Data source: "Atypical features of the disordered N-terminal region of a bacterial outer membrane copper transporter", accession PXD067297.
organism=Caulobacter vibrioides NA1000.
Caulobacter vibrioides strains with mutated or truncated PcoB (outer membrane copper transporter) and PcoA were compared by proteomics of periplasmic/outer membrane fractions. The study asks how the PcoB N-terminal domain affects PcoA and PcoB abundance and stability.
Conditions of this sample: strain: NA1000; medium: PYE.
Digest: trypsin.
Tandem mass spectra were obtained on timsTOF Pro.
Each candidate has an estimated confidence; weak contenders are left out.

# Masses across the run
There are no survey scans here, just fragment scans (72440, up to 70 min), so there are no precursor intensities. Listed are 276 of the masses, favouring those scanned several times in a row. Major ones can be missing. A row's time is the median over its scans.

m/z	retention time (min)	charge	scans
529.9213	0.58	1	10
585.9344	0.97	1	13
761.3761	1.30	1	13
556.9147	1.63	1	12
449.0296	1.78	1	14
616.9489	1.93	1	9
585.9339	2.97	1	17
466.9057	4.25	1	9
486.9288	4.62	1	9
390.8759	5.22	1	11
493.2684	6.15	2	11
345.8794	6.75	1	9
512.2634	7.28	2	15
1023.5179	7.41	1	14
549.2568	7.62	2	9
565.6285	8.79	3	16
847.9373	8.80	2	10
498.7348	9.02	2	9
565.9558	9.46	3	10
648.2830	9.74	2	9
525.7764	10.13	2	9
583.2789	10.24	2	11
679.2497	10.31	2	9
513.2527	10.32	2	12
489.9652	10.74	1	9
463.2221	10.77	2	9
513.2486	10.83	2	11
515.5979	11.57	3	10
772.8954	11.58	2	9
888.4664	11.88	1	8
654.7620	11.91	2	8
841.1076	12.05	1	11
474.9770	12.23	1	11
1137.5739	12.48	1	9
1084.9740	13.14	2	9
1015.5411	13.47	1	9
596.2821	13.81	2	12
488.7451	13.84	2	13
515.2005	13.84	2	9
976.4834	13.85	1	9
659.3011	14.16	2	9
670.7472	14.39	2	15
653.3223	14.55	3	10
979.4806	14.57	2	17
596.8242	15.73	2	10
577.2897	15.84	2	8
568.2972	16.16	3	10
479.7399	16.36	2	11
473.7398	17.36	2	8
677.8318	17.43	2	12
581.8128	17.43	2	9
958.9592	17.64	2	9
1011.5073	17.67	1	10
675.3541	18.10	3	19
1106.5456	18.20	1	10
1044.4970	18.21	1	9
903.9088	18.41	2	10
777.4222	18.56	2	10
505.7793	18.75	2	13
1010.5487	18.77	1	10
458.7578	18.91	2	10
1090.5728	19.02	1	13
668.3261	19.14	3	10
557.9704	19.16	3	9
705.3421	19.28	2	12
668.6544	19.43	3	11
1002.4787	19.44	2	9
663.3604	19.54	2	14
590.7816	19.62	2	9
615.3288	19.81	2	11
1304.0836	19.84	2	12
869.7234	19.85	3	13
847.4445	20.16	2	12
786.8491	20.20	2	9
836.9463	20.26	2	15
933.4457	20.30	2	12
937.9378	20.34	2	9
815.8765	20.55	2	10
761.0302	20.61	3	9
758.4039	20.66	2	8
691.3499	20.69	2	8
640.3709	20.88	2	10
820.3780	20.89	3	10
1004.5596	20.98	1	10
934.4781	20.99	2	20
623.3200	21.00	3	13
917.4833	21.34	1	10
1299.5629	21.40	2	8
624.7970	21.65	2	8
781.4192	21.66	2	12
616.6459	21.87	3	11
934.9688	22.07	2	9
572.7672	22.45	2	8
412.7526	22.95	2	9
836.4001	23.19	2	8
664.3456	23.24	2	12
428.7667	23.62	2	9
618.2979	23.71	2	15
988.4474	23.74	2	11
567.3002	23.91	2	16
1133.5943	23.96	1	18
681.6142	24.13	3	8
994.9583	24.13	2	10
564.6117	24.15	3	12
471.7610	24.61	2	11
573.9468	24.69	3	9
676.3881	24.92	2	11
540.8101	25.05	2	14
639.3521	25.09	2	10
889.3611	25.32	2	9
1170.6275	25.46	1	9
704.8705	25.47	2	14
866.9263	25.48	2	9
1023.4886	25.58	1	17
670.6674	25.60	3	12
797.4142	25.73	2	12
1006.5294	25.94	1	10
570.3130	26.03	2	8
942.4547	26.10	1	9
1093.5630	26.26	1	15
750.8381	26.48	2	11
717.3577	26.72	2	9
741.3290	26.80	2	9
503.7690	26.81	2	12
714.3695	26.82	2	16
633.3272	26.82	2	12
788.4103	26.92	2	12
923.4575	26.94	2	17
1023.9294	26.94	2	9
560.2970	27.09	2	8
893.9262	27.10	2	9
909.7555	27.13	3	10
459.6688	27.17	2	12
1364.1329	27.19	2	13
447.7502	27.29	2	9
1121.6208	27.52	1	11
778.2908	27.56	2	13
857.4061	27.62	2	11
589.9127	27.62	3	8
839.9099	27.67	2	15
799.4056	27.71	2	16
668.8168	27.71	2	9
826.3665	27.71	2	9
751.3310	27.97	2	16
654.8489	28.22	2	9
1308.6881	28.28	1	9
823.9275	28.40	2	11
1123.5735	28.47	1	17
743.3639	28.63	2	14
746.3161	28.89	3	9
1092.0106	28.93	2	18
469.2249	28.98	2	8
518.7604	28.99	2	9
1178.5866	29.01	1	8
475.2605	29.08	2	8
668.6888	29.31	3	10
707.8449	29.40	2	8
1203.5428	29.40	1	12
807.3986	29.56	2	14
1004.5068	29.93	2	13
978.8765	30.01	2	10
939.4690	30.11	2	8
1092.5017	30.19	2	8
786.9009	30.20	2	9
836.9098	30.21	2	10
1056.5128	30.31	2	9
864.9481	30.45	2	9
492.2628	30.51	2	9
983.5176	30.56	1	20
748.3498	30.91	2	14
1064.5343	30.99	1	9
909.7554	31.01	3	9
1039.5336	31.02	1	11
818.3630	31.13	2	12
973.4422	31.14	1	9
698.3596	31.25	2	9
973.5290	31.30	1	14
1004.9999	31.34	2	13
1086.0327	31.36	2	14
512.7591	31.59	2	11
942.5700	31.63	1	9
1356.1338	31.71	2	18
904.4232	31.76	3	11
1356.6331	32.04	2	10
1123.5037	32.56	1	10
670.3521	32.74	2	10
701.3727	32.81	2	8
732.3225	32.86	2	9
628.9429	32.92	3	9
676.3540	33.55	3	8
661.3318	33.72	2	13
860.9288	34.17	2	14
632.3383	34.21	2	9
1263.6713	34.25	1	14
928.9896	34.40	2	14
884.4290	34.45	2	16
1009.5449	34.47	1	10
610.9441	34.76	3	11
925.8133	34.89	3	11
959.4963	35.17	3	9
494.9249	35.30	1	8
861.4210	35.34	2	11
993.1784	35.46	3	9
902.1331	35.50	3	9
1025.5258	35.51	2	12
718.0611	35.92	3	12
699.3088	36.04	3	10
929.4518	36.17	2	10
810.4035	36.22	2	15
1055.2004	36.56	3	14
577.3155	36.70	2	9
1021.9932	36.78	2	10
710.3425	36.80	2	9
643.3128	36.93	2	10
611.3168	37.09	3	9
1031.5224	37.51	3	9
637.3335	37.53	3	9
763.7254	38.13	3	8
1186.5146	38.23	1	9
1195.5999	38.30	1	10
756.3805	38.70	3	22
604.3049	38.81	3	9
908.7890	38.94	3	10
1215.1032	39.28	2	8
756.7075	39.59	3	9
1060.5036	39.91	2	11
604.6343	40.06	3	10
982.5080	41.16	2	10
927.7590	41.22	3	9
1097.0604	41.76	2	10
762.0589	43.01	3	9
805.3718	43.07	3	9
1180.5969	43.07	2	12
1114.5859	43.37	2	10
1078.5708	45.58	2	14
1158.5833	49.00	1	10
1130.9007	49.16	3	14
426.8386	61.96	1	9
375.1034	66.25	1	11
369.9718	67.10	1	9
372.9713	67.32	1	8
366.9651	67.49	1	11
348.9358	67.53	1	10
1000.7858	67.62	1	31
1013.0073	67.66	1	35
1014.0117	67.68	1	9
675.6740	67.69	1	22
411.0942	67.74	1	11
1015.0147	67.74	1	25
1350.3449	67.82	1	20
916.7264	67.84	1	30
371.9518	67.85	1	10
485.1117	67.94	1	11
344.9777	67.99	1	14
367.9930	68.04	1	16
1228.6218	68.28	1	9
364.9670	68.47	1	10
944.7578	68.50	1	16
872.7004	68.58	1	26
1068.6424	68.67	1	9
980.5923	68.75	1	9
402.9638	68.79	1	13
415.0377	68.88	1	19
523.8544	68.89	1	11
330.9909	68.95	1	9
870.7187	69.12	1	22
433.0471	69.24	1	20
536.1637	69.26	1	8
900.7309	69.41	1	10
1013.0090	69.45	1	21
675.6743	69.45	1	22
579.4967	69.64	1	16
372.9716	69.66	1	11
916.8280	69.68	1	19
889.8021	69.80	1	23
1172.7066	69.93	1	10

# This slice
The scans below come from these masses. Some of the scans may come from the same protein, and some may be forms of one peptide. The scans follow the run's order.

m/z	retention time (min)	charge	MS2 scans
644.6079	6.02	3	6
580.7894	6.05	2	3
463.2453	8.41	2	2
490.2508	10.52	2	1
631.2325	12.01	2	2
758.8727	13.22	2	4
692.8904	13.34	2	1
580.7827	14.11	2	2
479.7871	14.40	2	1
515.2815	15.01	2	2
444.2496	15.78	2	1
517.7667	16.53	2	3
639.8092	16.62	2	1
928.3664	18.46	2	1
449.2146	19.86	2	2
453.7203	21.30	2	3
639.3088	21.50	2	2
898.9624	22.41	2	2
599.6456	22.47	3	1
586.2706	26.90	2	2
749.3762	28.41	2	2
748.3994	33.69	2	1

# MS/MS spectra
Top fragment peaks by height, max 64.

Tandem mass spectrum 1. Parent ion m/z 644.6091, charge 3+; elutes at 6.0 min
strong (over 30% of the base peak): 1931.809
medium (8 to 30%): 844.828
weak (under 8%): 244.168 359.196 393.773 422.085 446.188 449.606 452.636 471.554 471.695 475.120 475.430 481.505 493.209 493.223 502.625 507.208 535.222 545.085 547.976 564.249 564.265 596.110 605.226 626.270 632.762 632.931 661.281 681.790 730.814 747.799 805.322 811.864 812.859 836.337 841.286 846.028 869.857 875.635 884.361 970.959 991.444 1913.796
Annotation: 244.168 = y2, 359.196 = y3, 471.695 = b8^2, 507.208 = b9^2, 535.222 = b5-18, 564.249 = y11^2, 661.281 = b13^2, 681.790 = y13-17^2, 747.799 = y14^2, 805.322 = b7, 811.864 = y15^2, 844.828 = b16^2, 884.361 = b17-18^2, 1931.809 = precursor
Call: GHDKDHDHAGGGHHDDPK
Assignment confidence: good
Protein: Stalk cross-band protein StpD (stpD, A0A0H3C9Z9)

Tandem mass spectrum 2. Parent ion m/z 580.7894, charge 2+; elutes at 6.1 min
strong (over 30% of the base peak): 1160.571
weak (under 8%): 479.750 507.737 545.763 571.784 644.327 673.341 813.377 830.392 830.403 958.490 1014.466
Annotation: 479.750 = y8^2, 507.737 = b9^2, 571.784 = precursor-18^2, 644.327 = y5, 673.341 = b6, 813.377 = y7-17, 830.403 = y7, 958.490 = y8, 1014.466 = b9, 1160.571 = precursor
Call: AMKGERPEDK
Assignment confidence: good
Protein: Stalk cross-band protein StpD (stpD, A0A0H3C9Z9)

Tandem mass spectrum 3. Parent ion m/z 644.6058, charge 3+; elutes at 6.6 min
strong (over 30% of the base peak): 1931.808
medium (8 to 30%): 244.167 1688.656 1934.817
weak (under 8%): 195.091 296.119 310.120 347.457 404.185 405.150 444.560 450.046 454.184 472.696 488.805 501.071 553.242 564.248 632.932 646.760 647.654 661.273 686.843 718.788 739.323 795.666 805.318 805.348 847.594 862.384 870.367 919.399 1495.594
The same precursor as scan 1. Shared peaks include that scan's b7, b13^2, y2 and y11^2.
Annotation: 195.091 = b2, 244.167 = y2, 310.120 = b3, 553.242 = b5, 564.248 = y11^2, 661.273 = b13^2, 805.318 = b7, 805.348 = y7, 862.384 = y8, 919.399 = y9, 1688.656 = b16, 1931.808 = precursor
Call: GHDKDHDHAGGGHHDDPK
Assignment confidence: firm
Protein: Stalk cross-band protein StpD (stpD, A0A0H3C9Z9)

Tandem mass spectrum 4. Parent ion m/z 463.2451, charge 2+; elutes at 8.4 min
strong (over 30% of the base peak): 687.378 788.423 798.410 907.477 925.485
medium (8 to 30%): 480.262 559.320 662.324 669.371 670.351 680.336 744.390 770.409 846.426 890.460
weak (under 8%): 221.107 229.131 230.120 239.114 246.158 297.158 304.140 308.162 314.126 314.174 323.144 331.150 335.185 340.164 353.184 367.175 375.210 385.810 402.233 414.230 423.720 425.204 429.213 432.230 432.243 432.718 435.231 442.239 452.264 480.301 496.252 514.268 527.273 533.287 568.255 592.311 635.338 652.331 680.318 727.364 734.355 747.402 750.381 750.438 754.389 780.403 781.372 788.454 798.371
Annotation: 221.107 = b2-18, 229.131 = y2-17, 239.114 = b2, 246.158 = y2, 335.185 = y6-18^2, 367.175 = b3, 429.213 = y4-17, 452.264 = a4, 480.262 = b4, 533.287 = b5-18, 559.320 = y5, 662.324 = b6-18, 669.371 = y6-18, 670.351 = y6-17, 680.336 = b6, 687.378 = y6, 734.355 = b7-17, 770.409 = y7-18, 788.423 = y7, 925.485 = precursor
Call: HTQIAEAR
Assignment confidence: firm
Protein: Flagellar L-ring protein (flgH, P22606)

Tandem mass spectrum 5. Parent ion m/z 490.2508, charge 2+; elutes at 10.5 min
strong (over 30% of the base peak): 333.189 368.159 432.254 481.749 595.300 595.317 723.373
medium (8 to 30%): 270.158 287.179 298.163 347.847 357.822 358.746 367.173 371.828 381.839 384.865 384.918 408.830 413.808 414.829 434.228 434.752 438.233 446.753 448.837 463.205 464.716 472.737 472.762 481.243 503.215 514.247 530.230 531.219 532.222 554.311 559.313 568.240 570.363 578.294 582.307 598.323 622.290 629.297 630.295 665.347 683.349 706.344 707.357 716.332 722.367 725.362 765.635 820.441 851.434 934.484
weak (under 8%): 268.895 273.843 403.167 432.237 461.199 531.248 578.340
Annotation: 298.163 = y5^2, 333.189 = y3, 367.173 = b3-18, 368.159 = b3-17, 432.254 = y4, 481.243 = precursor-18^2, 530.230 = b4-18, 531.219 = b4-17, 578.294 = y5-17, 595.317 = y5, 629.297 = b5-18, 706.344 = y6-17, 716.332 = b6-18, 723.373 = y6, 851.434 = y7
Call: QQQYVSAR
Assignment confidence: firm
Protein: Flagellar L-ring protein (flgH, P22606)

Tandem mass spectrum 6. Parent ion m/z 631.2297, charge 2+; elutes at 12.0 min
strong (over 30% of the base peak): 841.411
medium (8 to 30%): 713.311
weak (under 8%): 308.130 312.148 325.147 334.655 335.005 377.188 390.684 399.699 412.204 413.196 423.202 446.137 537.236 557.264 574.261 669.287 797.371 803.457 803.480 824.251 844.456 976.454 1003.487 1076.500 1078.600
Annotation: none
Call: no peptide assigned

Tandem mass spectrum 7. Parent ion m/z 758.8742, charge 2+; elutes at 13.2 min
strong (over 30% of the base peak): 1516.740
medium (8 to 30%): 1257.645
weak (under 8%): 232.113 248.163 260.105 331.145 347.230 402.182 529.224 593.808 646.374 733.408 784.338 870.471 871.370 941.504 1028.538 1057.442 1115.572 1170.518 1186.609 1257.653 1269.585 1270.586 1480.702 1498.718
Annotation: 232.113 = a2, 248.163 = y2, 260.105 = b2, 331.145 = b3, 347.230 = y3, 402.182 = b4, 529.224 = b11^2, 593.808 = y12^2, 646.374 = y6, 733.408 = y7, 784.338 = b8, 870.471 = y8, 871.370 = b9, 941.504 = y9, 1028.538 = y10, 1057.442 = b11, 1115.572 = y11, 1170.518 = b12, 1186.609 = y12, 1257.645 = y13, 1269.585 = b13, 1270.586 = b13 M+1, 1516.740 = precursor
Call: C(+57.02)VAASSAHSGELVTK
Assignment confidence: firm
Protein: Stalk cross-band protein StpD (stpD, A0A0H3C9Z9)

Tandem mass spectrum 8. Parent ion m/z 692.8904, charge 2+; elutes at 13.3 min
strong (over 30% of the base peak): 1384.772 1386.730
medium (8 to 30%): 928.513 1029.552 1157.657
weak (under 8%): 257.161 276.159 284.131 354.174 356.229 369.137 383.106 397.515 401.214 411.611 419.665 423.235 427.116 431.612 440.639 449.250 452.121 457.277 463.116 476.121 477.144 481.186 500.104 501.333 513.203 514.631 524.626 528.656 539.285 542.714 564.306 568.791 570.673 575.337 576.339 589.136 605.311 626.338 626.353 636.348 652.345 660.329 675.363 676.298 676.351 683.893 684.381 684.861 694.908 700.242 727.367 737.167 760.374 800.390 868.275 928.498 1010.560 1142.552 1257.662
Annotation: 276.159 = y2, 356.229 = b3, 449.250 = b9^2, 457.277 = b4, 575.337 = y5, 683.893 = precursor-18^2, 684.381 = precursor-17^2, 928.513 = y9, 1010.560 = b10, 1029.552 = y10, 1157.657 = y11, 1384.772 = precursor
Call: VQKTPAGQSLVEK
Assignment confidence: firm
Protein: Flagellar L-ring protein (flgH, P22606)

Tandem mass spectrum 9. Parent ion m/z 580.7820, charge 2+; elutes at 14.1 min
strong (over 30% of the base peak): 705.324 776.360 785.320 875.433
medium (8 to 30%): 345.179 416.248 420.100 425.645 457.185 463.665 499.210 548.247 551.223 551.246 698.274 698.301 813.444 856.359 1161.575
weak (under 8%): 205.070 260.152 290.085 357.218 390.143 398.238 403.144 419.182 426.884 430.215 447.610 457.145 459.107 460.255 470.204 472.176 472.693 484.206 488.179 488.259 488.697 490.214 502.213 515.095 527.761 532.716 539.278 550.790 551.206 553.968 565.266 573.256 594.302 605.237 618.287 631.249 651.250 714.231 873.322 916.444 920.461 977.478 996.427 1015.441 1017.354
Annotation: 398.238 = y4-18, 416.248 = y4, 430.215 = int. VVAC(+57.02), 488.179 = int. C(+57.02)EPT, 705.324 = y6, 776.360 = y7, 875.433 = y8, 996.427 = b10-18
Call: GEVVAC(+57.02)EPTAK
Assignment confidence: good
Protein: ABC transporter ATP-binding protein (CCNA_00188, A0A0H3C4N4)

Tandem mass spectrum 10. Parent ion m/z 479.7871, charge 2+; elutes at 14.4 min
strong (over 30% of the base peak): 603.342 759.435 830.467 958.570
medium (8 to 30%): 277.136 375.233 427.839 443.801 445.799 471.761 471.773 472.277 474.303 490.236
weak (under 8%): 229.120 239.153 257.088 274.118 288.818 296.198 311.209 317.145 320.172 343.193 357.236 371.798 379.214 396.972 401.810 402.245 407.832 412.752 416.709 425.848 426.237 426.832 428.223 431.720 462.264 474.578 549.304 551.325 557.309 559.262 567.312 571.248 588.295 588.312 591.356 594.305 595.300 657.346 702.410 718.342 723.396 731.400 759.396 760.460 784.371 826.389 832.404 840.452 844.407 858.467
Annotation: 343.193 = y6-17^2, 375.233 = y3, 474.303 = y4, 567.312 = b6-17, 603.342 = y5, 702.410 = y6, 759.435 = y7, 830.467 = y8
Call: KAGVEVLSR
Assignment confidence: firm
Protein: Stalk cross-band protein StpD (stpD, A0A0H3C9Z9)

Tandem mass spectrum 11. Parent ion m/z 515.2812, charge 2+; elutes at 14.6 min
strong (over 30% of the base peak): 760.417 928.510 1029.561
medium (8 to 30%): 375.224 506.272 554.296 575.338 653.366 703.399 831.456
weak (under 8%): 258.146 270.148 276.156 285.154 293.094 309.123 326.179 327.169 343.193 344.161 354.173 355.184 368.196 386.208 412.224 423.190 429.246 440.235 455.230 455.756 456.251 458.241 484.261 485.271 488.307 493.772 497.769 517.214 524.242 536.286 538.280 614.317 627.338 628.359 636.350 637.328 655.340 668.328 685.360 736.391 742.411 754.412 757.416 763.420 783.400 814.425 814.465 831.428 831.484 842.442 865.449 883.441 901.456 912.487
Against scan 8, this peptide measures about 355.22 Da lighter. The peaks in common include scan 8's y2, y5 and y9. Shifted by that mass: scan 8's b10 to 655.340 (b7 here).
Annotation: 258.146 = y2-18, 270.148 = b3, 276.156 = y2, 327.169 = b4, 343.193 = y6-18^2, 375.224 = y3, 455.230 = b5, 455.756 = y9-18^2, 456.251 = y9-17^2, 488.307 = y4, 506.272 = precursor-18^2, 524.242 = b6-18, 554.296 = int. PAGQSL, 575.338 = y5, 637.328 = b7-18, 655.340 = b7, 703.399 = y6, 736.391 = b8-18, 742.411 = y7-18, 754.412 = b8, 760.417 = y7, 814.425 = y8-17, 831.456 = y8, 865.449 = b9-18, 883.441 = b9, 928.510 = y9, 1029.561 = precursor
Call: TPAGQSLVEK
Assignment confidence: firm
Protein: Flagellar L-ring protein (flgH, P22606)

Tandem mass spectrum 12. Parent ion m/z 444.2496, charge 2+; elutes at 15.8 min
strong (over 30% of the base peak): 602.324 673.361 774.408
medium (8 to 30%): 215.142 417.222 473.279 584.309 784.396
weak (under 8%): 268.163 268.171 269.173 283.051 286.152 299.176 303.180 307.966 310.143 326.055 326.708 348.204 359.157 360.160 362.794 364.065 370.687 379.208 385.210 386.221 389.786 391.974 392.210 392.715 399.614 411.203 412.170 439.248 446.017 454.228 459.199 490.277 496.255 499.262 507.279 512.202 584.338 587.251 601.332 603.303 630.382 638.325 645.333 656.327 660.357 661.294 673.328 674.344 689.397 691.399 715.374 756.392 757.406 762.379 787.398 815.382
Annotation: 215.142 = b2, 268.163 = b3-18, 286.152 = y2-17, 303.180 = y2, 359.157 = int. TAEG, 454.228 = b5-18, 473.279 = y4, 584.309 = y5-18, 602.324 = y5, 656.327 = y6-17, 673.361 = y6, 756.392 = y7-18, 774.408 = y7
Call: LTAEGLQR
Assignment confidence: good
Alternatives: LTAEGIQR, speculative
These differ only by I and L, which have the same mass.
Protein: Hypoxia transcriptional regulator FixK (fixK, A0A0H3C6K6)

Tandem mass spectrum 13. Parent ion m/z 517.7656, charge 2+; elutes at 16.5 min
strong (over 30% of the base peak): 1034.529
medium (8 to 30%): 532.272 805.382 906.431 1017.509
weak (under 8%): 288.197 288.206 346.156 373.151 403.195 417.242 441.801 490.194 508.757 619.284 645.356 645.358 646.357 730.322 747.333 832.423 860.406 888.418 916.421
Annotation: 288.206 = y2, 373.151 = b3-17, 403.195 = y6^2, 417.242 = y3, 490.194 = int. TC(+57.02)LD, 508.757 = precursor-18^2, 532.272 = y4, 645.356 = y5, 747.333 = b6, 805.382 = y6, 832.423 = a7, 860.406 = b7, 888.418 = y7-18, 906.431 = y7, 1034.529 = precursor
Call: KTC(+57.02)LDELR
Assignment confidence: firm
Protein: Stalk cross-band protein StpD (stpD, A0A0H3C9Z9)

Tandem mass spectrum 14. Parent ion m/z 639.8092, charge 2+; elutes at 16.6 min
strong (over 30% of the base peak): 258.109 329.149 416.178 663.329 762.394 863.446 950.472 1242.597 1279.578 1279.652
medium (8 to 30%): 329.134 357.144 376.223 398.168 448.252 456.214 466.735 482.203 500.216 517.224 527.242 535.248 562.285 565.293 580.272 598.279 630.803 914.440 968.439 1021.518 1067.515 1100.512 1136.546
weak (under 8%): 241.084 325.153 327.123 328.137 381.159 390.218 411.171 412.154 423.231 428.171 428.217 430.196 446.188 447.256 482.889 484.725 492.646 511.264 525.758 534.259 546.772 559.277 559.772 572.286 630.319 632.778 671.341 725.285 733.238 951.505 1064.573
Annotation: 258.109 = b3, 329.149 = b4, 376.223 = y4, 398.168 = b5-18, 416.178 = b5, 447.256 = y5, 466.735 = y10-18^2, 511.264 = y11^2, 517.224 = b6, 559.772 = y12-18^2, 562.285 = y6, 598.279 = b7-18, 630.803 = precursor-18^2, 663.329 = y7, 762.394 = y8, 863.446 = y9, 950.472 = y10, 1021.518 = y11, 1136.546 = y12
Call: AADASTVTDAASAK
Assignment confidence: firm
Protein: Lipoprotein (CCNA_03938, A0A0H3IXN5)

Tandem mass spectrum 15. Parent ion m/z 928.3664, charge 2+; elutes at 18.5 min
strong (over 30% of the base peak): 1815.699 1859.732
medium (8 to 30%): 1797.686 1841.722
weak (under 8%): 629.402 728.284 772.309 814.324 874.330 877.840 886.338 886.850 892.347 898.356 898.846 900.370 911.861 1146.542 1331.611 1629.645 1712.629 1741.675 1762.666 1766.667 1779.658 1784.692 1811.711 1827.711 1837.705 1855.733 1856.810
Annotation: none
Call: unknown

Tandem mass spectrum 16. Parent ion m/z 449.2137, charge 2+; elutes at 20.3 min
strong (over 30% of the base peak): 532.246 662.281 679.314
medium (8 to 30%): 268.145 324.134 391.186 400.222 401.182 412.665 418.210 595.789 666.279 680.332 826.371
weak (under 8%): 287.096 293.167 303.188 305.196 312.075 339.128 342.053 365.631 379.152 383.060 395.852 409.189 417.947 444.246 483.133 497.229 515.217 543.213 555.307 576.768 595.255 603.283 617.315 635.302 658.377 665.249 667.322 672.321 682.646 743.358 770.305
Annotation: 401.182 = y3-17, 409.189 = int. FFN, 418.210 = y3, 515.217 = y4-17, 532.246 = y4, 595.255 = b5, 662.281 = y5-17, 679.314 = y5, 826.371 = y6
Call: AFFNDQR
Assignment confidence: firm
Protein: Flagellar L-ring protein (flgH, P22606)

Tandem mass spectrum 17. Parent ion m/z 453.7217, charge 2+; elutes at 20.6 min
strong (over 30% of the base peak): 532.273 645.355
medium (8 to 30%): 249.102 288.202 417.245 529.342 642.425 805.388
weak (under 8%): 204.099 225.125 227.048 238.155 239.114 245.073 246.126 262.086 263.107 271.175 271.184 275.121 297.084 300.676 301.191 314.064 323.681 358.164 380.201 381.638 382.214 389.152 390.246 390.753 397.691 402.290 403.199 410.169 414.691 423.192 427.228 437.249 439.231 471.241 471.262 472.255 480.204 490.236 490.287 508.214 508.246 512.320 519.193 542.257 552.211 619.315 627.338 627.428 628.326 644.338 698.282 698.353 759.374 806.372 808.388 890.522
Against scan 13, this peptide measures about 128.09 Da lighter. Shared peaks include scan 13's y2, y3, y4, y5, y6 and y6^2.
Annotation: 262.086 = b2, 271.175 = y2-17, 288.202 = y2, 389.152 = int. C(+57.02)LD, 403.199 = y6^2, 417.245 = y3, 532.273 = y4, 627.338 = y5-18, 628.326 = y5-17, 645.355 = y5, 805.388 = y6
Call: TC(+57.02)LDELR
Assignment confidence: firm
Protein: Stalk cross-band protein StpD (stpD, A0A0H3C9Z9)

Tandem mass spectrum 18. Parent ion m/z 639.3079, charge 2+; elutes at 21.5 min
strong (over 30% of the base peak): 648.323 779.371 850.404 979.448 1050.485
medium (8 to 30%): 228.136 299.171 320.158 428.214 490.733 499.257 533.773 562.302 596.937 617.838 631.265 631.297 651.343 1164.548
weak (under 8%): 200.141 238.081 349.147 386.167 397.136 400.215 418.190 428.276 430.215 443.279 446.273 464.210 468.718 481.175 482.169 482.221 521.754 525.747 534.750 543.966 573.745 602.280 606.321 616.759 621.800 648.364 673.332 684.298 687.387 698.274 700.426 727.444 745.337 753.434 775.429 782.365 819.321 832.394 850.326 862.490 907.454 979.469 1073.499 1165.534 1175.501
Annotation: 200.141 = a2, 228.136 = b2, 299.171 = b3, 386.167 = int. NAEA, 428.214 = b4, 446.273 = y4, 482.221 = b5-17, 499.257 = b5, 525.747 = y10^2, 631.297 = y6-17, 648.323 = y6, 779.371 = y7, 832.394 = y8-18, 850.404 = y8, 979.448 = y9, 1050.485 = y10, 1164.548 = y11
Call: INAEAMSDATVR
Assignment confidence: firm
Protein: Hypoxia transcriptional regulator FixK (fixK, A0A0H3C6K6)

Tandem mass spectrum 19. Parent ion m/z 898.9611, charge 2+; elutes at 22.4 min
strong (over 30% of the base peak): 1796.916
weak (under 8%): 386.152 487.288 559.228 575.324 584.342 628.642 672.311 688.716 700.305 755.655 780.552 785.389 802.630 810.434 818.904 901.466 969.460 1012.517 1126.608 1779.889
Annotation: 487.288 = y4, 559.228 = b5, 584.342 = y5, 672.311 = b6, 785.389 = b7, 810.434 = y7, 1012.517 = y9, 1796.916 = precursor
Call: AC(+57.02)QQALLTTPEPPKDK
Assignment confidence: good
Protein: Stalk cross-band protein StpD (stpD, A0A0H3C9Z9)

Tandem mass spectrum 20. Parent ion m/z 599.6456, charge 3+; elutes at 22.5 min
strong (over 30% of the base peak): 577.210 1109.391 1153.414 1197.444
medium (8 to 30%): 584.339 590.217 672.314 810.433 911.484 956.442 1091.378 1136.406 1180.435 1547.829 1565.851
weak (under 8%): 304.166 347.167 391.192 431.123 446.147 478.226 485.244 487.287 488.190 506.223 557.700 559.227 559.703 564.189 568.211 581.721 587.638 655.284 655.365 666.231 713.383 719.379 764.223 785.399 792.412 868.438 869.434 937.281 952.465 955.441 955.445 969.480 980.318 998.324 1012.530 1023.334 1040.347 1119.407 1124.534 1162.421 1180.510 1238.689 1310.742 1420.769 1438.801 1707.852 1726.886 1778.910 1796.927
Same neutral mass as scan 19, in a different charge state and at about the same time. Shared peaks include that scan's b5, b6, b7, y4, y5, y7 and y9.
Annotation: 487.287 = y4, 488.190 = b4, 559.227 = b5, 584.339 = y5, 655.284 = b6-17, 655.365 = y12^2, 672.314 = b6, 713.383 = y6, 785.399 = b7, 810.433 = y7, 868.438 = b8-18, 869.434 = b8-18 M+1, 911.484 = y8, 969.480 = b9-18, 1012.530 = y9, 1238.689 = y11, 1420.769 = y13-17, 1547.829 = y14-18, 1565.851 = y14, 1707.852 = y15-18, 1796.927 = precursor
Call: AC(+57.02)QQALLTTPEPPKDK
Assignment confidence: firm
Protein: Stalk cross-band protein StpD (stpD, A0A0H3C9Z9)

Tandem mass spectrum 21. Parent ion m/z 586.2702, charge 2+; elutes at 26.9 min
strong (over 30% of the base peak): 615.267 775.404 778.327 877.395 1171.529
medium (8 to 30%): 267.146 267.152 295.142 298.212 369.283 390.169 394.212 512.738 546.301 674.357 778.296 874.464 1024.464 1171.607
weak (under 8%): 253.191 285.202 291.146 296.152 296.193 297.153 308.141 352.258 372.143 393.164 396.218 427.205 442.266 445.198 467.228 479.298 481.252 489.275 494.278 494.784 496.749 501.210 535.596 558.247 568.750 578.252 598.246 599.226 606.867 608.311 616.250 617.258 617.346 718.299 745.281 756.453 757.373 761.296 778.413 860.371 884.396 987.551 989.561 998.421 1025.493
Annotation: 267.152 = a2, 295.142 = b2, 308.141 = y5^2, 394.212 = b3, 427.205 = y3, 467.228 = int. FVYG, 512.738 = y8^2, 558.247 = y4, 598.246 = y5-17, 615.267 = y5, 761.296 = y6-17, 778.327 = y6, 860.371 = y7-17, 877.395 = y7, 1024.464 = y8, 1171.529 = precursor
Call: FFVYGMHDR
Assignment confidence: firm
Protein: Ribosomal protein L11 methyltransferase (prmA, Q9A838)

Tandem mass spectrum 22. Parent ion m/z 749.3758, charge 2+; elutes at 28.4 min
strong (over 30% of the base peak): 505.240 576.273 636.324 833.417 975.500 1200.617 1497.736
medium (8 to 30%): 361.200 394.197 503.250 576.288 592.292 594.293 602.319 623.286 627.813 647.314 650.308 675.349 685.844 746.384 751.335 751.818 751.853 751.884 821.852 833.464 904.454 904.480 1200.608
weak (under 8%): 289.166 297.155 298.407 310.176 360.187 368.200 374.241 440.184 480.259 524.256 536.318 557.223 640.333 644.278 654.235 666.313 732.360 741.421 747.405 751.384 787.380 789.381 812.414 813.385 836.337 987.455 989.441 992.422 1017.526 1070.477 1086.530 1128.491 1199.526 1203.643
Annotation: 297.155 = int. APQ, 361.200 = y2, 505.240 = b5-18, 576.273 = b6-18, 592.292 = y11-17^2, 594.293 = b6, 627.813 = y12-17^2, 636.324 = y12^2, 647.314 = b7-18, 675.349 = y5, 746.384 = y6, 833.417 = y7, 904.454 = y8, 975.500 = y9, 1086.530 = y10-17, 1200.608 = y11, 1497.736 = precursor
Call: EPAPQAASANSLWR
Assignment confidence: firm
Protein: Flagellar L-ring protein (flgH, P22606)

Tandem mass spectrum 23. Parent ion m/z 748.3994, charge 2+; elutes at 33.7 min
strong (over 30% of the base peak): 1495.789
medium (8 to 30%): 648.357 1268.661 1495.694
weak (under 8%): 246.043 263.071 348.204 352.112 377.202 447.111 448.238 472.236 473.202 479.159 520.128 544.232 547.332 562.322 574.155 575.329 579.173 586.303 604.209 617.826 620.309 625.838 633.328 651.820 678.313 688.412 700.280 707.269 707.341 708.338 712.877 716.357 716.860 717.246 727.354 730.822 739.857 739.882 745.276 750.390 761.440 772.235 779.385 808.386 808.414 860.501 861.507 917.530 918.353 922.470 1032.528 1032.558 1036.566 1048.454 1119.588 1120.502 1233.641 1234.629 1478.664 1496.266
Annotation: 547.332 = a6, 575.329 = b6, 586.303 = y11^2, 625.838 = y12-18^2, 688.412 = b7, 712.877 = y14^2, 739.882 = precursor-17^2, 808.386 = y8, 1268.661 = y12, 1495.789 = precursor
Call: AGVPHLLGMESSLGK
Assignment confidence: good
Protein: Flagellar L-ring protein (flgH, P22606)
Probable co-eluting peptide: DM(+15.99)NSDGVISLAETK [z=2] - 377.202 = y3, 448.238 = y4, 579.173 = b5, 648.357 = y6, 761.440 = y7, 860.501 = y8, 917.530 = y9, 1032.558 = y10, 1048.454 = b10, 1119.588 = y11

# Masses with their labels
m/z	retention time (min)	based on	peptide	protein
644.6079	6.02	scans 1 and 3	GHDKDHDHAGGGHHDDPK	stpD
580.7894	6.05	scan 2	AMKGERPEDK	stpD
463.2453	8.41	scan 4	HTQIAEAR	flgH
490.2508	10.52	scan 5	QQQYVSAR	flgH
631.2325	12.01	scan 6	not assigned	-
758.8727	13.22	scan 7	C(+57.02)VAASSAHSGELVTK	stpD
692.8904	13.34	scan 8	VQKTPAGQSLVEK	flgH
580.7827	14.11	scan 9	GEVVAC(+57.02)EPTAK	ABC transporter ATP-binding protein (A0A0H3C4N4)
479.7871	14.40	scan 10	KAGVEVLSR	stpD
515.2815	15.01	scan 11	TPAGQSLVEK	flgH
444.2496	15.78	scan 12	LTAEGLQR	fixK
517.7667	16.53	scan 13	KTC(+57.02)LDELR	stpD
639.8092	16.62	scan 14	AADASTVTDAASAK	Lipoprotein (A0A0H3IXN5)
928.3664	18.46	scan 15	not assigned	-
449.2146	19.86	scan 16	AFFNDQR	flgH
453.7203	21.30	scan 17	TC(+57.02)LDELR	stpD
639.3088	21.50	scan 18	INAEAMSDATVR	fixK
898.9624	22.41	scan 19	AC(+57.02)QQALLTTPEPPKDK	stpD
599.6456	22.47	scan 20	AC(+57.02)QQALLTTPEPPKDK	stpD
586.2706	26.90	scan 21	FFVYGMHDR	prmA
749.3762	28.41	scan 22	EPAPQAASANSLWR	flgH
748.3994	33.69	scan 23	AGVPHLLGMESSLGK	flgH

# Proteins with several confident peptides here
- Scans 1, 2, 3, 7, 10, 13, 17, 19 and 20: 7 peptides of Stalk cross-band protein StpD (stpD, A0A0H3C9Z9). These scans cover residues 71-85, 117-126, 146-163, 168-176 and 231-254 of its 261 residues.
- Scans 4, 5, 8, 11, 16, 22 and 23: 7 peptides of Flagellar L-ring protein (flgH, P22606). These scans cover residues 44-65, 70-76, 110-124, 209-216 and 228-240 of its 244 residues.
- Scans 12 and 18: 2 peptides of Hypoxia transcriptional regulator FixK (fixK, A0A0H3C6K6). These scans cover residues 86-97 and 121-128 of its 216 residues.